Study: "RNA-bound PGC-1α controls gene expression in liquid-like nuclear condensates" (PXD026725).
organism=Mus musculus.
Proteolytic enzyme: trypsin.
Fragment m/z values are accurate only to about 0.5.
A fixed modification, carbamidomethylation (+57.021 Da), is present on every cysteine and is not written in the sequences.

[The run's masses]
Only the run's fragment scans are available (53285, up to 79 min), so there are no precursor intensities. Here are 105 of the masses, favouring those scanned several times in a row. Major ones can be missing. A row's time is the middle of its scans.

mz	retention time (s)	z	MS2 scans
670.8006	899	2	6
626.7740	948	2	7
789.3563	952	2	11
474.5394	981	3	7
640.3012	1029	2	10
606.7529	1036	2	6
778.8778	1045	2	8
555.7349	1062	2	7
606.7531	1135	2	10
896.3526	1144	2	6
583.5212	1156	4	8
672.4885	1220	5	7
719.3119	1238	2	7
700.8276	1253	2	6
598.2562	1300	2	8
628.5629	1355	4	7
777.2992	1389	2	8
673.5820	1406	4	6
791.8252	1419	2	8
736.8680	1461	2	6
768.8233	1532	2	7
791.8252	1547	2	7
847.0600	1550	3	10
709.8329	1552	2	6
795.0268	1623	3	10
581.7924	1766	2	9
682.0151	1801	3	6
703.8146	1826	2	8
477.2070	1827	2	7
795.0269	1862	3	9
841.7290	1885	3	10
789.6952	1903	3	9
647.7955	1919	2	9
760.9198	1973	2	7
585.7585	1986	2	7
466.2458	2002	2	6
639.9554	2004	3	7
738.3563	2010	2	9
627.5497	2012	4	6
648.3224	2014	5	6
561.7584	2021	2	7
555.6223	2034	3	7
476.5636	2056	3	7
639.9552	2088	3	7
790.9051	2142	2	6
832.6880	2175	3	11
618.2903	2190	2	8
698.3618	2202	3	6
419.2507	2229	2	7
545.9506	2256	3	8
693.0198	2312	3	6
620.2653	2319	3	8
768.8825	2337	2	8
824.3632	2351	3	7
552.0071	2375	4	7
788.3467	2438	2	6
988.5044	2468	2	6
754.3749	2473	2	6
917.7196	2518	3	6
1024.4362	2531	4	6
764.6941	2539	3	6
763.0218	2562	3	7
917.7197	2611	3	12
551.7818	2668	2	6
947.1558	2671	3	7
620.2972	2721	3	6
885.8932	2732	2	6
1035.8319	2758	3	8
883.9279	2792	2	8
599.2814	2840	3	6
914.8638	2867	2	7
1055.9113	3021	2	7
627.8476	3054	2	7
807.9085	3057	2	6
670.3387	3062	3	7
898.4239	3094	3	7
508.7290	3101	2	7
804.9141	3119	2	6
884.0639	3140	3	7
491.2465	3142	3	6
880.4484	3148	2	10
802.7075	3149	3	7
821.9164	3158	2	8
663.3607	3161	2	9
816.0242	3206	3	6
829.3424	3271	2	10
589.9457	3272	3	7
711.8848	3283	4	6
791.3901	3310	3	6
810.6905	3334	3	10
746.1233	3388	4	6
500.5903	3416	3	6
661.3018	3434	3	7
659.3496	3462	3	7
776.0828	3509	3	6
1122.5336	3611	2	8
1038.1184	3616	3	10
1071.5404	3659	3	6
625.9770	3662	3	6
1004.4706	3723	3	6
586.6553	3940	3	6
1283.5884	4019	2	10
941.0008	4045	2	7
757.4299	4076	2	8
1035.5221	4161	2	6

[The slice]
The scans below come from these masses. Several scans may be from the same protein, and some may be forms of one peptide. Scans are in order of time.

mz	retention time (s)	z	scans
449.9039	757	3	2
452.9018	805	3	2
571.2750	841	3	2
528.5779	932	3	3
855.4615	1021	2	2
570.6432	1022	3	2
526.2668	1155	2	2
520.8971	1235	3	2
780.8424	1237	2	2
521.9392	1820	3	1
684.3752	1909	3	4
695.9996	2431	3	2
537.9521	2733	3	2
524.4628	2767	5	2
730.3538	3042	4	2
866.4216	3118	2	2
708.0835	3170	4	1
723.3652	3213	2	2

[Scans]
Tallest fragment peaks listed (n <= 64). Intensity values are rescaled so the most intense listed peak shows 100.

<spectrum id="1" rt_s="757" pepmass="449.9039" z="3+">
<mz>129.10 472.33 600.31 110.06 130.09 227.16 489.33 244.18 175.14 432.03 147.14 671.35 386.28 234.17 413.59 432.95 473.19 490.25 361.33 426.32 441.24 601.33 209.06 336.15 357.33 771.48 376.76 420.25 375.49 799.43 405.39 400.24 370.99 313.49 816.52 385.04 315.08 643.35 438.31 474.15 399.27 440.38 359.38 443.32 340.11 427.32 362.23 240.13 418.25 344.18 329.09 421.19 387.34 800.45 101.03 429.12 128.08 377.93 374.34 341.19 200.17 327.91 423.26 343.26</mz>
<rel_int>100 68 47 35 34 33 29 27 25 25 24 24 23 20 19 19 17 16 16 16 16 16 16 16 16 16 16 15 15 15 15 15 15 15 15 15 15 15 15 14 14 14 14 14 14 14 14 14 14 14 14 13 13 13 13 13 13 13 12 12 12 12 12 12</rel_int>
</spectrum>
Matches: unknown

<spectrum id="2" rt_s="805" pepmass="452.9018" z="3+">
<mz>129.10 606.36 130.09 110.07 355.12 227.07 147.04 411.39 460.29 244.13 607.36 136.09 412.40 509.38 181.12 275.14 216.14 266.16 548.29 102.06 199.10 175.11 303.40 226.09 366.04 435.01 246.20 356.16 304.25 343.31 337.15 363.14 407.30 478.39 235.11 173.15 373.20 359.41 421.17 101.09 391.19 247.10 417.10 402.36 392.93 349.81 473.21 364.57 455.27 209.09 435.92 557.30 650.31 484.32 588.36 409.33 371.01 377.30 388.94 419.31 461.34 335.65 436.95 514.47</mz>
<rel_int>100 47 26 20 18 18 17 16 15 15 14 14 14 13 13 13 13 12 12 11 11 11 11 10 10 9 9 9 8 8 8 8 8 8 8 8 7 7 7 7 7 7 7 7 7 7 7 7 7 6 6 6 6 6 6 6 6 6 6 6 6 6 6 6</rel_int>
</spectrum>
Matches:
1. EDQYSKPPHKK (confident, 99%)
Source protein: Fibronectin type III domain-containing protein 3B (Fndc3b, Q6NWW9)
Fragment ions: a1 (102.06); Imm-H (110.07); y1-H2O (129.10); Imm-Y (136.09); y1 (147.04); b2-H2O (227.07); y2 (275.14); b3-H2O (355.12); b3 (373.20); y7²⁺ (411.39); b8²⁺ (473.21); y4 (509.38); y5 (606.36); y5 iso1 (607.36)

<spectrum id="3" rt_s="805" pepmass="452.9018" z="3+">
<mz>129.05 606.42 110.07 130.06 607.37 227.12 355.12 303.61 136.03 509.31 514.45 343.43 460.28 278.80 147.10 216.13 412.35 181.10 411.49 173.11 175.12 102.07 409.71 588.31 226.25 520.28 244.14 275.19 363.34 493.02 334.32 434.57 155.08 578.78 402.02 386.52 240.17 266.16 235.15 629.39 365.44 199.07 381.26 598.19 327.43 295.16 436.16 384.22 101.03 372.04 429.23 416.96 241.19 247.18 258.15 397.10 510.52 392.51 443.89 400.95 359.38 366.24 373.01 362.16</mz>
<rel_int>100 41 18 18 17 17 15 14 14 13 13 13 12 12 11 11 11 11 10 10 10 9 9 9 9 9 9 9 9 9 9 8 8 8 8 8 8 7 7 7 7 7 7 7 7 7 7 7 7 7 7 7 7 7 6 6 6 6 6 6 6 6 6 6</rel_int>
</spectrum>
The same precursor as scan 2 and at about the same time. Recurring here: scan 2's y1, y2, y4, y5 and y7²⁺.
Matches:
1. EDQYSKPPHKK (confident, 99%)
Source protein: Fibronectin type III domain-containing protein 3B (Fndc3b, Q6NWW9)
Fragment ions: a1 (102.07); Imm-H (110.07); y1-H2O (129.05); Imm-Y (136.03); y1 (147.10); b2-H2O (227.12); y2-NH3 (258.15); y2 (275.19); b3-H2O (355.12); y7²⁺ (411.49); y3 (412.35); y8²⁺ (493.02); y4 (509.31); y5 (606.42); y5 iso1 (607.37)

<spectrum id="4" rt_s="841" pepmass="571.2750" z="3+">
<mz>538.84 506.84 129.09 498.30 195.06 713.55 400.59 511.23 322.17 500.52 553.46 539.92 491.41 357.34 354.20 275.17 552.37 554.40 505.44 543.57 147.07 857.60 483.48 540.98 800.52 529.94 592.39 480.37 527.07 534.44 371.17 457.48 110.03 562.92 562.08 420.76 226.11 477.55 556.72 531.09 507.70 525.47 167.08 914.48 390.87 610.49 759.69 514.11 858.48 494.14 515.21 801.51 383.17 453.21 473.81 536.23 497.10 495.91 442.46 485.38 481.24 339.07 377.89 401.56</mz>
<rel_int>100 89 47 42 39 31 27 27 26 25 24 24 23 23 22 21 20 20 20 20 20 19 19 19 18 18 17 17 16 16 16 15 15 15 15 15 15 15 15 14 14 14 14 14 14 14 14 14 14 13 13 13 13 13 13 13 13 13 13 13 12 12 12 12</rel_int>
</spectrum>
Matches:
1. GHSGGSSGGGGGGSGGGPGIKK (confident, 99%)
Source protein: Fibronectin type III domain-containing protein 3B (Fndc3b, Q6NWW9)
Fragment ions: Imm-H (110.03); y1-H2O (129.09); y1 (147.07); a2 (167.08); b2 (195.06); y2 (275.17); b4 (339.07); b10²⁺ or y3-NH3 (371.17); b14²⁺ (500.52); y20³⁺ (506.84); y14²⁺ (543.57); y8 (713.55); y20²⁺ (759.69); y9 (800.52); y10 (857.60); y11 (914.48)

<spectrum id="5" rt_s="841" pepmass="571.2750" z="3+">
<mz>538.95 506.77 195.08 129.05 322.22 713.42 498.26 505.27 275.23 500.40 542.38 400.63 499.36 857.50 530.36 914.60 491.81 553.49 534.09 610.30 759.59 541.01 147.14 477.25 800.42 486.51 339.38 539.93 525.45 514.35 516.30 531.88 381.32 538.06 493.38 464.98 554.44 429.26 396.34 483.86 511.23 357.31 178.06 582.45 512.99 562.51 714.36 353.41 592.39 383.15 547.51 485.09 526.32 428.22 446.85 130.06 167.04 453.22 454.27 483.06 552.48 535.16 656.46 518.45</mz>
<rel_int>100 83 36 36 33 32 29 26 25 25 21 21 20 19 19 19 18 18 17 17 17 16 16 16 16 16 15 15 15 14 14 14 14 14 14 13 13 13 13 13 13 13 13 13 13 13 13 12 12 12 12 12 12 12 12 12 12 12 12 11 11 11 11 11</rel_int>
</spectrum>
Same precursor as scan 4 and at about the same time. Recurring here: that scan's y1, y2, y8, y9, y10, y11, y20²⁺ and y20³⁺.
Matches:
1. GHSGGSSGGGGGGSGGGPGIKK (confident, 99%)
Source protein: Fibronectin type III domain-containing protein 3B (Fndc3b, Q6NWW9)
Fragment ions: y1-H2O (129.05); y1 (147.14); b2 (195.08); y2 (275.23); y10²⁺ (429.26); y12²⁺ (486.51); b14²⁺ (500.40); y20³⁺ (506.77); y5 (542.38); y7 (656.46); y8 (713.42); y8 iso1 (714.36); y20²⁺ (759.59); y9 (800.42); y10 (857.50); y11 (914.60)

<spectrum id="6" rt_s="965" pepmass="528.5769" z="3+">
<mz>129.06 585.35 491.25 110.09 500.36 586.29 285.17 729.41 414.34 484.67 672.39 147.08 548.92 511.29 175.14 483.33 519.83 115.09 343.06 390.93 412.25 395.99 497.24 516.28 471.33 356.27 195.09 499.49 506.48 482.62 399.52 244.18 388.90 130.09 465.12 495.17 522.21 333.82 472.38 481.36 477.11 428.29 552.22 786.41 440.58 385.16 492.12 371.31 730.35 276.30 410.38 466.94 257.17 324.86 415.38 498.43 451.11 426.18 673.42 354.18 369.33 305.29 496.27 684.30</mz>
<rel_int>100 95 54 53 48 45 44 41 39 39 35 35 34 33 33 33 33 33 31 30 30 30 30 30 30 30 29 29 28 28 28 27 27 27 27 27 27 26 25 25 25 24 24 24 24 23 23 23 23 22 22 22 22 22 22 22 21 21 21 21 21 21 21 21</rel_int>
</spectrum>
Against scan 4, this peptide measures about 128.09 Da lighter. Recurring here: that scan's b2, b14²⁺ and y1. Moved by the same mass: that scan's y8 to 585.35 (y7 here), y9 to 672.39 (y8 here), y10 to 729.41 (y9 here), y11 to 786.41 (y10 here).
Matches:
1. GHSGGSSGGGGGGSGGGPGIK (confident, 99%)
Source protein: Fibronectin type III domain-containing protein 3B (Fndc3b, Q6NWW9)
Fragment ions: Imm-H (110.09); y1 (147.08); b2 (195.09); b10²⁺ (371.31); y4 (414.34); b12²⁺ (428.29); y5 (471.33); b6 (483.33); b14²⁺ (500.36); b7-H2O (552.22); y7 (585.35); y7 iso1 (586.29); y8 (672.39); b9 (684.30); y9 (729.41); y9 iso1 (730.35); y10 (786.41)

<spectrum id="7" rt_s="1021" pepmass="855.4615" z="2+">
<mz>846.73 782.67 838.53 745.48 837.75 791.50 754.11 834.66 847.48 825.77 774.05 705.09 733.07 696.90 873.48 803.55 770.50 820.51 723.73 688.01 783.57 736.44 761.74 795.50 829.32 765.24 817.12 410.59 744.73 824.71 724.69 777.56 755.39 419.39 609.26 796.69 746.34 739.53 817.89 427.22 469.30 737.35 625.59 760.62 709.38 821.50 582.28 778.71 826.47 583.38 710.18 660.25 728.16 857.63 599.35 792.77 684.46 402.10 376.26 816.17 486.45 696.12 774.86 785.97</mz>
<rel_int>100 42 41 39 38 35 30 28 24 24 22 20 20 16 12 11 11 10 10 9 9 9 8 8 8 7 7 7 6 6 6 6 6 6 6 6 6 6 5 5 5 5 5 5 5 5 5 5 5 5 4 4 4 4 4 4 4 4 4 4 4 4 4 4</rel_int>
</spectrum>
Matches:
1. RVGRRPDQQLQGDGK (confident, 99%)
Source protein: SERPINE1 mRNA-binding protein 1 (Serbp1, Q9CY58)
Fragment ions: y4 (376.26); b4 (469.30); y6-H2O (599.35); b5 (625.59); y7 (745.48); y7 iso1 (746.34); b13²⁺ (754.11); b14²⁺ (782.67); b7-NH3 (820.51); b7-NH3 iso1 (821.50); b7 (837.75); p-H2O²⁺ (846.73); y8 (873.48)

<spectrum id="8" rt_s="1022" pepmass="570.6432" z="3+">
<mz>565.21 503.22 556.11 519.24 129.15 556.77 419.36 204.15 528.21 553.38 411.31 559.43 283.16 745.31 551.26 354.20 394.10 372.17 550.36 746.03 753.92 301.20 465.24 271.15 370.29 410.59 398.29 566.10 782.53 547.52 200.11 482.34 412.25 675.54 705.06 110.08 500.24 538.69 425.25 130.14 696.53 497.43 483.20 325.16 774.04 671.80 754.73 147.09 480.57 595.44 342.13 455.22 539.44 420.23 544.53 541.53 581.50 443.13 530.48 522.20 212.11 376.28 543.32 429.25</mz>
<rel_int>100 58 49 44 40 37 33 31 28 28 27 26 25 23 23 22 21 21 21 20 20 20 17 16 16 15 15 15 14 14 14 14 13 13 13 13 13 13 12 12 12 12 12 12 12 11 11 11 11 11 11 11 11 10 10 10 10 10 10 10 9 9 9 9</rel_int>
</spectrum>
The same neutral mass as scan 7, at another charge and at about the same time. Recurring here: that scan's b13²⁺, b14²⁺, y4 and y7.
Matches:
1. RVGRRPDQQLQGDGK (confident, 99%)
Source protein: SERPINE1 mRNA-binding protein 1 (Serbp1, Q9CY58)
Fragment ions: a1 or y1-H2O (129.15); y1 (147.09); y2 (204.15); y3-H2O (301.20); y4 (376.28); b7²⁺ (419.36); b13³⁺ (503.22); y10²⁺ (543.32); b9²⁺ (547.52); b12²⁺ (696.53); y7 (745.31); b13²⁺ (753.92); b14²⁺ (782.53)

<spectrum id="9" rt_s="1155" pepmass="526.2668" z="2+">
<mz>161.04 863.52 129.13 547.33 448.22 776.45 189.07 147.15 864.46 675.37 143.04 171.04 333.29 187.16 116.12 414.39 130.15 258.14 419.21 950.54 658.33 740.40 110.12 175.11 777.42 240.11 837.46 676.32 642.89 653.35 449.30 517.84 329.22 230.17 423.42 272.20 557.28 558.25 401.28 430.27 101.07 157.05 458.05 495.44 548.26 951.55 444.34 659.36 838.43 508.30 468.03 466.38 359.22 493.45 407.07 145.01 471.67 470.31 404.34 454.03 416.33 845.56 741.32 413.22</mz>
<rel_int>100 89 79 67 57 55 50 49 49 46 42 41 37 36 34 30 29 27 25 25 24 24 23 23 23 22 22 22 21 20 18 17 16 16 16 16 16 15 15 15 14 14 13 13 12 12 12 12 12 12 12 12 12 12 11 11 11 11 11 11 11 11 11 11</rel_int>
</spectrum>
Matches:
1. TSSTQVDSVK (confident, 99%)
Source protein: SLAIN motif-containing protein 2 (Slain2, Q8CI08)
Fragment ions: y1-H2O (129.13); y1 (147.15); a2 (161.04); b2-H2O (171.04); b2 (189.07); b3-H2O (258.14); y3 (333.29); b4-H2O (359.22); y4-H2O (430.27); y4 (448.22); y4 iso1 (449.30); y5 (547.33); y5 iso1 (548.26); y6-NH3 (658.33); y6-NH3 iso1 (659.36); y6 (675.37); y6 iso1 (676.32); y7 (776.45); y7 iso1 (777.42); y8 (863.52); y8 iso1 (864.46); y9 (950.54); y9 iso1 (951.55)

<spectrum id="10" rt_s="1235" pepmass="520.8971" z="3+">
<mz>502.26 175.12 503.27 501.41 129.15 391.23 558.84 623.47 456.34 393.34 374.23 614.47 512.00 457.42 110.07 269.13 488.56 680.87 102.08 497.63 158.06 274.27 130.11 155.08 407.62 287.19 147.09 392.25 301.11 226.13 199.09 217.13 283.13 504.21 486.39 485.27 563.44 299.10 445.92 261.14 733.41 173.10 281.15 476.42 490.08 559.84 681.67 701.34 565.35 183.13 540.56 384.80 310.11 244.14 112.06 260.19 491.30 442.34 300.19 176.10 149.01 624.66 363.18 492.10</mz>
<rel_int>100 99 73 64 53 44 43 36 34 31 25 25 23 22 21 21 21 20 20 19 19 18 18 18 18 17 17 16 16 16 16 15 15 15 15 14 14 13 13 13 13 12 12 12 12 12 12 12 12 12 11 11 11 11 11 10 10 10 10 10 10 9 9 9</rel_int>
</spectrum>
Matches:
1. EADEDSEPEREVR (confident, 99%)
Source protein: Ubiquitin carboxyl-terminal hydrolase 39 (Usp39, Q3TIX9)
Fragment ions: a1 (102.08); a2 (173.10); y1 (175.12); y2 (274.27); y6²⁺ (393.34); y8²⁺ (501.41); y9²⁺ (558.84); y10²⁺ (623.47); y11²⁺ (680.87)

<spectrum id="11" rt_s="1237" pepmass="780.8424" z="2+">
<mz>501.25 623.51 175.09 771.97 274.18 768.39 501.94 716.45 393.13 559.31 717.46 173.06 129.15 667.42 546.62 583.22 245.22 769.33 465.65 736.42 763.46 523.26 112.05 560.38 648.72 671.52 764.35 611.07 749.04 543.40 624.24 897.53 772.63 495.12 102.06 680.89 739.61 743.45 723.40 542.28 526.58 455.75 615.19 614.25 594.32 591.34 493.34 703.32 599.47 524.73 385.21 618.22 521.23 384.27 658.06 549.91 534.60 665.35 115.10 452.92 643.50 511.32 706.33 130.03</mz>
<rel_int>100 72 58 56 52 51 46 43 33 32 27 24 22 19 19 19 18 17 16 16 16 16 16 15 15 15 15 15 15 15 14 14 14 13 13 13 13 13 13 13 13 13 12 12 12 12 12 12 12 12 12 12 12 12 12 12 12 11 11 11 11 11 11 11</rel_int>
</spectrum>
The same neutral mass as scan 10, in a different charge state and at about the same time. Recurring here: that scan's y1, y2, y6²⁺, y8²⁺, y10²⁺ and y11²⁺.
Matches:
1. EADEDSEPEREVR (confident, 99%)
Source protein: Ubiquitin carboxyl-terminal hydrolase 39 (Usp39, Q3TIX9)
Fragment ions: a1 (102.06); a2 (173.06); y1 (175.09); y2 (274.18); y3-H2O (385.21); y6²⁺ (393.13); y8²⁺ (501.25); b5-H2O or y4-NH3 (542.28); y4 (559.31); y4 iso1 (560.38); y10²⁺ (623.51); y11²⁺ (680.89); y12²⁺ (716.45); p-H2O²⁺ (771.97)

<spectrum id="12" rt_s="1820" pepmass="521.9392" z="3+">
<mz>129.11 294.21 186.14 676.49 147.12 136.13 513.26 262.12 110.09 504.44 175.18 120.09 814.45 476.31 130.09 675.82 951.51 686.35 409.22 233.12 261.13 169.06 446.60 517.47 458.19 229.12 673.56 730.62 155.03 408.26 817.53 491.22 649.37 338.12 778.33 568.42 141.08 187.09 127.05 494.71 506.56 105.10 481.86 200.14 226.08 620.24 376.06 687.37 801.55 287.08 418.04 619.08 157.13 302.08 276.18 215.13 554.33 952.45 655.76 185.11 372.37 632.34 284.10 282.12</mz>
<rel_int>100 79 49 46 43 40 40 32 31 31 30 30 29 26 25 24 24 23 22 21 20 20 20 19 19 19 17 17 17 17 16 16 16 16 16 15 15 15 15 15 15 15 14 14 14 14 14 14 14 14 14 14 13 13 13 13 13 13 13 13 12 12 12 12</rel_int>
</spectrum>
Matches:
1. NVSQAIHKYNAYR (confident, 99%)
Source protein: DNA polymerase beta (Polb, Q8K409)
Fragment ions: Imm-H (110.09); Imm-Y (136.13); y1-H2O (157.13); y1 (175.18); a2 (186.14); y4²⁺ (262.12); b3-NH3 (284.10); y2 (338.12); b7²⁺ (376.06); y3 (409.22); y7²⁺ (476.31); y9²⁺ (568.42); y10²⁺ (632.34); y11²⁺ (675.82); y5 (686.35); y6 (814.45); y7 (951.51); y7 iso1 (952.45)

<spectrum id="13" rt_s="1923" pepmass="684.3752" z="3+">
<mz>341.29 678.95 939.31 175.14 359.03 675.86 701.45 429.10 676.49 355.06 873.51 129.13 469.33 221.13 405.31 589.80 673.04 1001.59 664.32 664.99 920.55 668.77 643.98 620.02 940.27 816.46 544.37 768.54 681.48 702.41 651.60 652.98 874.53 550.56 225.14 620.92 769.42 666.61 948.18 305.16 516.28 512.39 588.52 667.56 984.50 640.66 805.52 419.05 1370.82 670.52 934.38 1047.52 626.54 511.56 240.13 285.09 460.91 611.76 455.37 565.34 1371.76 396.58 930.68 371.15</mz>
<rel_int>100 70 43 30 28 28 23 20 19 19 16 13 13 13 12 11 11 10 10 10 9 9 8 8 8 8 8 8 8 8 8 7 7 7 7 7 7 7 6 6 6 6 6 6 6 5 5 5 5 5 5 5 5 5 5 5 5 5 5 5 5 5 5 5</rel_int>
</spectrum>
Matches:
1. VGRRPDQQLQGDGKLIDR (confident, 99%)
Source protein: SERPINE1 mRNA-binding protein 1 (Serbp1, Q9CY58)
Fragment ions: a2 (129.13); y1 (175.14); b6²⁺ (341.29); b7²⁺ (405.31); b4 (469.33); y4 (516.28); b10²⁺ (589.80); b6-NH3 (664.32); b12²⁺ (675.86); b6 (681.48); y6 (701.45); y6 iso1 (702.41); b14²⁺ (768.54); y7 (816.46); y8 (873.51); y8 iso1 (874.53); b8-NH3 (920.55); b17²⁺ (939.31); y16²⁺ (948.18); y9-NH3 (984.50); y9 (1001.59); y12 (1370.82); y12 iso1 (1371.76)

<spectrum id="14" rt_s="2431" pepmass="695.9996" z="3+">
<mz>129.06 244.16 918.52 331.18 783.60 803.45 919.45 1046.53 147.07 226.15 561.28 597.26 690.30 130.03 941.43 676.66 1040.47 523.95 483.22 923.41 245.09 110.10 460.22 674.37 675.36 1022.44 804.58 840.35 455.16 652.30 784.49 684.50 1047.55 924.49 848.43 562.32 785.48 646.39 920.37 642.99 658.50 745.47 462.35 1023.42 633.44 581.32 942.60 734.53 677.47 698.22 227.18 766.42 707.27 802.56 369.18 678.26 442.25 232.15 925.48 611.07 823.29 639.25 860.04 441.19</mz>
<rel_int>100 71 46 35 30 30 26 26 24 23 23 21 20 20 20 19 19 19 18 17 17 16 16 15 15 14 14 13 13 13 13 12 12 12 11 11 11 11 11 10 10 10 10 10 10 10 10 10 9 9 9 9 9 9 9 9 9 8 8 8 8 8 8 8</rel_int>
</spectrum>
Matches:
1. GGSGSHNWGTVKDELTESPK (confident, 99%)
Source protein: SERPINE1 mRNA-binding protein 1 (Serbp1, Q9CY58)
Fragment ions: Imm-H (110.10); y1-H2O (129.06); y1 (147.07); y2-H2O (226.15); y2 (244.16); y3 (331.18); y4-H2O (442.25); a6 (455.16); y4 (460.22); b10-H2O²⁺ (462.35); b6 (483.22); y9²⁺ (523.95); y5 (561.28); b7 (597.26); b13-H2O²⁺ (633.44); y12²⁺ or y18-H2O³⁺ (652.30); y6 (674.37); p-H2O³⁺ (690.30); y13²⁺ (745.47); y14²⁺ (802.56); y7 (803.45); y7 iso1 (804.58); b9-NH3 (823.29); b9 (840.35); y8 (918.52); y8 iso1 (919.45); b10-H2O (923.41); b10-H2O iso1 (924.49); b10 (941.43); b10 iso1 (942.60); b11-H2O (1022.44); b11-H2O iso1 (1023.42); b11 (1040.47); y9 (1046.53); y9 iso1 (1047.55)

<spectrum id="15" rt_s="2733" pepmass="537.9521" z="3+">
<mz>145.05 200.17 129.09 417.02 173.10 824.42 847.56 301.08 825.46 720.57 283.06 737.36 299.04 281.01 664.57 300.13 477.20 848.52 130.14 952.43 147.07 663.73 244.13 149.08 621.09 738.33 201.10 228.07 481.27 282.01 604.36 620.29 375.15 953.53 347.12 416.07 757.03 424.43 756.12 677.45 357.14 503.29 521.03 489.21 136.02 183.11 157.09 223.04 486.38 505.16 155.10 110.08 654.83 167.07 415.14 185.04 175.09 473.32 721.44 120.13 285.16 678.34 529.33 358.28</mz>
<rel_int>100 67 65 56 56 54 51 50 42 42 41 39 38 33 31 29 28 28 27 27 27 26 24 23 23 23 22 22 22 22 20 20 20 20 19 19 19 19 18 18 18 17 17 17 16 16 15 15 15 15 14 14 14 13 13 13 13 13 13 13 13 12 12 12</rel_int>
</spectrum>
Matches:
1. TALSSSLKSPYCGIK (confident, 99%)
Source protein: Lipoyl amidotransferase LIPT1, mitochondrial (Lipt1, Q8VCM4)
Fragment ions: y1-H2O (129.09); Imm-Y (136.02); a2 (145.05); y1 (147.07); b2-H2O (155.10); b2 (173.10); y4 (477.20); y11²⁺ (620.29); y12²⁺ (663.73); y13²⁺ (720.57); y6 (737.36); y6 iso1 (738.33); y14²⁺ (756.12); y7 (824.42); y8 (952.43); y8 iso1 (953.53)

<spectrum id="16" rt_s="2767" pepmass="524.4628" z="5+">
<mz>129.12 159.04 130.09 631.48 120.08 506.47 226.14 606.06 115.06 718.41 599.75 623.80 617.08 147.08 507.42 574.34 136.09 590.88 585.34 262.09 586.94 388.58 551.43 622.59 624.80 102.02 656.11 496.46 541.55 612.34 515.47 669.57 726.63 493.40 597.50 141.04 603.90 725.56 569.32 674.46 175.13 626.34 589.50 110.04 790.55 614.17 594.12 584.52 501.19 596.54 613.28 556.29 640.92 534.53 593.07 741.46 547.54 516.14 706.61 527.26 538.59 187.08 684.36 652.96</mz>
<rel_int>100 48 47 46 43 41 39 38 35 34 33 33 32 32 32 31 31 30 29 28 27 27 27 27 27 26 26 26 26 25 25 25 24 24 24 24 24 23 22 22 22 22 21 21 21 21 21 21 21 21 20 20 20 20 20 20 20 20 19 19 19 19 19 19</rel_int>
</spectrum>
Matches:
1. GGSGSHNWGTVKDELTESPKYIQK (confident, 99%)
Source protein: SERPINE1 mRNA-binding protein 1 (Serbp1, Q9CY58)
Fragment ions: Imm-H (110.04); b2 (115.06); y1-H2O (129.12); Imm-Y (136.09); y1 (147.08); Imm-W (159.04); y9²⁺ (547.54); y4 (551.43)

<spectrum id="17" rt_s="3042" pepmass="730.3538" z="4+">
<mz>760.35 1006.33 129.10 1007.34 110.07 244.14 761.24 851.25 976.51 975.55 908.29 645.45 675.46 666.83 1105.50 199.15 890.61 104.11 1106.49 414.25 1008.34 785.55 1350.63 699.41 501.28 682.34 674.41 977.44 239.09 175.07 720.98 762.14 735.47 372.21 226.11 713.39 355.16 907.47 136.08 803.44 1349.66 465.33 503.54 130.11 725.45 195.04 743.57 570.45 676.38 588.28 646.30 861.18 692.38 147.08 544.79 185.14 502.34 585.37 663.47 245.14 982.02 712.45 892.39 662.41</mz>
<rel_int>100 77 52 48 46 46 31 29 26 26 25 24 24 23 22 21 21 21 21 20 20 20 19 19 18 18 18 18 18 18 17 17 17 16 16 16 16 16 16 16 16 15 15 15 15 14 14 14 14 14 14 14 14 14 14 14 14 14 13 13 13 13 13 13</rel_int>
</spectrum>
Matches:
1. RGAESSGDMDVLLTHPNFTSESSKQPK (confident, 99%)
Source protein: DNA polymerase beta (Polb, Q8K409)
Fragment ions: Imm-M (104.11); Imm-H (110.07); a1 or y1-H2O (129.10); y1 (147.08); y2 (244.14); y3 (372.21); b4 (414.25); b5 (501.28); b6 (588.28); b7 (645.45); y6 (674.41); y12²⁺ (675.46); b8 (760.35); b8 iso1 (761.24); y7 (803.44); y15²⁺ (851.25); y8 (890.61); y16²⁺ (907.47); b10 (1006.33); b10 iso1 (1007.34); b11 (1105.50); y12 (1349.66)

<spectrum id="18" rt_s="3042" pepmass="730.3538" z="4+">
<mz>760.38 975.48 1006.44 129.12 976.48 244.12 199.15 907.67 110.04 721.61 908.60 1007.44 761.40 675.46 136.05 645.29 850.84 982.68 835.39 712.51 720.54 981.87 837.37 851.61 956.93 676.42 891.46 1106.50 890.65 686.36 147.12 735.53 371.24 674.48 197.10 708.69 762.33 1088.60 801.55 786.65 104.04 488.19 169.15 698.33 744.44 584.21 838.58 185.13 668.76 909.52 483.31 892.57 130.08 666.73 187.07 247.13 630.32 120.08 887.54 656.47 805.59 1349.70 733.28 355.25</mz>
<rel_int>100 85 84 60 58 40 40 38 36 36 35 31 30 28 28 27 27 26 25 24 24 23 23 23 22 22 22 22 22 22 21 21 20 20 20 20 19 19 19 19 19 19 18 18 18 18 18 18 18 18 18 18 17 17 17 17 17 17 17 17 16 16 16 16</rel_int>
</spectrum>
Same precursor as scan 17 and at about the same time. Shared peaks include scan 17's y1, y2, y6, y8, y12, y12²⁺, y15²⁺ and y16²⁺.
Matches:
1. RGAESSGDMDVLLTHPNFTSESSKQPK (confident, 99%)
Source protein: DNA polymerase beta (Polb, Q8K409)
Fragment ions: Imm-M (104.04); Imm-H (110.04); Imm-F (120.08); a1 or y1-H2O (129.12); y1 (147.12); b2-NH3 (197.10); y2 (244.12); y3-NH3 (355.25); y4-NH3 or b5-H2O (483.31); b7 (645.29); y6-H2O (656.47); b13²⁺ (666.73); y6 (674.48); y12²⁺ (675.46); y19³⁺ (720.54); b8 (760.38); b8 iso1 (761.40); y15²⁺ (850.84); y8 (890.65); b9 (891.46); y16²⁺ (907.67); y17²⁺ (956.93); b10 (1006.44); b10 iso1 (1007.44); y12 (1349.70)

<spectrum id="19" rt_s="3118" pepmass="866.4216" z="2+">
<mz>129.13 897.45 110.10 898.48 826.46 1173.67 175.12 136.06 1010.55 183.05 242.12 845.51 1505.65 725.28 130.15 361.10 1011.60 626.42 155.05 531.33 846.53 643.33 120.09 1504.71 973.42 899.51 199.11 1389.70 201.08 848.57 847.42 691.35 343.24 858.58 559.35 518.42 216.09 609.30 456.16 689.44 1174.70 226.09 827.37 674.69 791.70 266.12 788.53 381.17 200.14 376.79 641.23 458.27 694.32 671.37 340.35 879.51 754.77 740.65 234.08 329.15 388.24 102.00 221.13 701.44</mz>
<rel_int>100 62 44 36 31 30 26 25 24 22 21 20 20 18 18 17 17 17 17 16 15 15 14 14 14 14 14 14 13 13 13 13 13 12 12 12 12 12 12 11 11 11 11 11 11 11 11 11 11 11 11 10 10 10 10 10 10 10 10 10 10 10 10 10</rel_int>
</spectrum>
Matches:
1. KVDSEYIATVCGSFR (confident, 99%)
Source protein: DNA polymerase beta (Polb, Q8K409)
Fragment ions: Imm-F (120.09); Imm-Y (136.06); y1 (175.12); b3 (343.24); a5 (531.33); b5 (559.35); y5-NH3 (609.30); y5 (626.42); a6 (694.32); y6 (725.28); y7 (826.46); y7 iso1 (827.37); y8 (897.45); y8 iso1 (898.48); y9 (1010.55); y9 iso1 (1011.60); y10 (1173.67); y10 iso1 (1174.70); y12 (1389.70); y13 (1504.71)

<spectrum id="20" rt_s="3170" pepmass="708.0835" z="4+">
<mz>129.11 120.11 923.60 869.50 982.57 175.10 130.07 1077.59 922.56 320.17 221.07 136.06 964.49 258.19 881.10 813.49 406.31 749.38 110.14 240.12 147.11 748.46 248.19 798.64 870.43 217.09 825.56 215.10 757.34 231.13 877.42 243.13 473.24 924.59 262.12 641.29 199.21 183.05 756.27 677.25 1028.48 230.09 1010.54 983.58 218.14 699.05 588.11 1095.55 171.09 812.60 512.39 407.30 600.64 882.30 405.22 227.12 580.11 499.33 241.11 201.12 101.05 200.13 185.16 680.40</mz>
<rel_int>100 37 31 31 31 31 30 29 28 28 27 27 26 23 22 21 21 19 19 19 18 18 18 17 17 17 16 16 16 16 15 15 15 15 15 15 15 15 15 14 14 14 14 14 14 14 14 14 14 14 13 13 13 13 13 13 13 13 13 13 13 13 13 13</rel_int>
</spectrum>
Matches: no confident match

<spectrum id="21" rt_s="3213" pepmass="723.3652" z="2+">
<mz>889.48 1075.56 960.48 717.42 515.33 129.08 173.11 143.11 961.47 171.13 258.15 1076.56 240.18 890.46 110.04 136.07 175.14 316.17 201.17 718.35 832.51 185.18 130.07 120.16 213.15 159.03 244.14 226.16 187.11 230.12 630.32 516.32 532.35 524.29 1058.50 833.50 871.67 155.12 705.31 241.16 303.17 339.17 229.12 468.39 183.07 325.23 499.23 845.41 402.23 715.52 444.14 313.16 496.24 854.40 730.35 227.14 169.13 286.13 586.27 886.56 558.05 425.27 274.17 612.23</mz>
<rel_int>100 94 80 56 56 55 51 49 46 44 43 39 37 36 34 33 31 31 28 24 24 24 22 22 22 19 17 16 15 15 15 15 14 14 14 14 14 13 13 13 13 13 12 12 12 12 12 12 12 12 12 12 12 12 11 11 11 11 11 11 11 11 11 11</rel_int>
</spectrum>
Matches:
1. GLSLDAGDSDLQVR (confident, 99%)
Source protein: Carbohydrate sulfotransferase 14 (Chst14, Q80V53)
Fragment ions: a2 (143.11); b2 (171.13); y1 (175.14); a3 (230.12); b3-H2O (240.18); b3 (258.15); y2 (274.17); y3 (402.23); y4 (515.33); y4 iso1 (516.32); y5 (630.32); y6 (717.42); y6 iso1 (718.35); y7 (832.51); y7 iso1 (833.50); y8 (889.48); y8 iso1 (890.46); y9 (960.48); y9 iso1 (961.47); y10-NH3 (1058.50); y10 (1075.56); y10 iso1 (1076.56)

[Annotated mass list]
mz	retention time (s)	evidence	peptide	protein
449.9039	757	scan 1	unlabelled	-
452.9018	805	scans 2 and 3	EDQYSKPPHKK	Fndc3b
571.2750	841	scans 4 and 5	GHSGGSSGGGGGGSGGGPGIKK	Fndc3b
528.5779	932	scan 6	GHSGGSSGGGGGGSGGGPGIK	Fndc3b
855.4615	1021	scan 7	RVGRRPDQQLQGDGK	Serbp1
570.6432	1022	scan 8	RVGRRPDQQLQGDGK	Serbp1
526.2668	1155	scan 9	TSSTQVDSVK	Slain2
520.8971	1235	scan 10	EADEDSEPEREVR	Usp39
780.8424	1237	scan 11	EADEDSEPEREVR	Usp39
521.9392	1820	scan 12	NVSQAIHKYNAYR	Polb
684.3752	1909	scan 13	VGRRPDQQLQGDGKLIDR	Serbp1
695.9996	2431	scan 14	GGSGSHNWGTVKDELTESPK	Serbp1
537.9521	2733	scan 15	TALSSSLKSPYCGIK	Lipt1
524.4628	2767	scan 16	GGSGSHNWGTVKDELTESPKYIQK	Serbp1
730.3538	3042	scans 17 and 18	RGAESSGDMDVLLTHPNFTSESSKQPK	Polb
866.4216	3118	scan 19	KVDSEYIATVCGSFR	Polb
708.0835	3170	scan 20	unlabelled	-
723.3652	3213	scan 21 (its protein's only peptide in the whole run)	GLSLDAGDSDLQVR	Chst14 (rests on one peptide)

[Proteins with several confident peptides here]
- Scans 2, 3, 4, 5 and 6: 3 peptides of Fibronectin type III domain-containing protein 3B (Fndc3b, Q6NWW9). These scans cover residues 184-194 and 228-249 of its 1207 residues.
- Scans 7, 8, 13, 14 and 16: 4 peptides of SERPINE1 mRNA-binding protein 1 (Serbp1, Q9CY58). These scans cover residues 108-126 and 217-240 of its 407 residues.
- Scans 12, 17, 18 and 19: 3 peptides of DNA polymerase beta (Polb, Q8K409). These scans cover residues 28-40 and 168-209 of its 335 residues.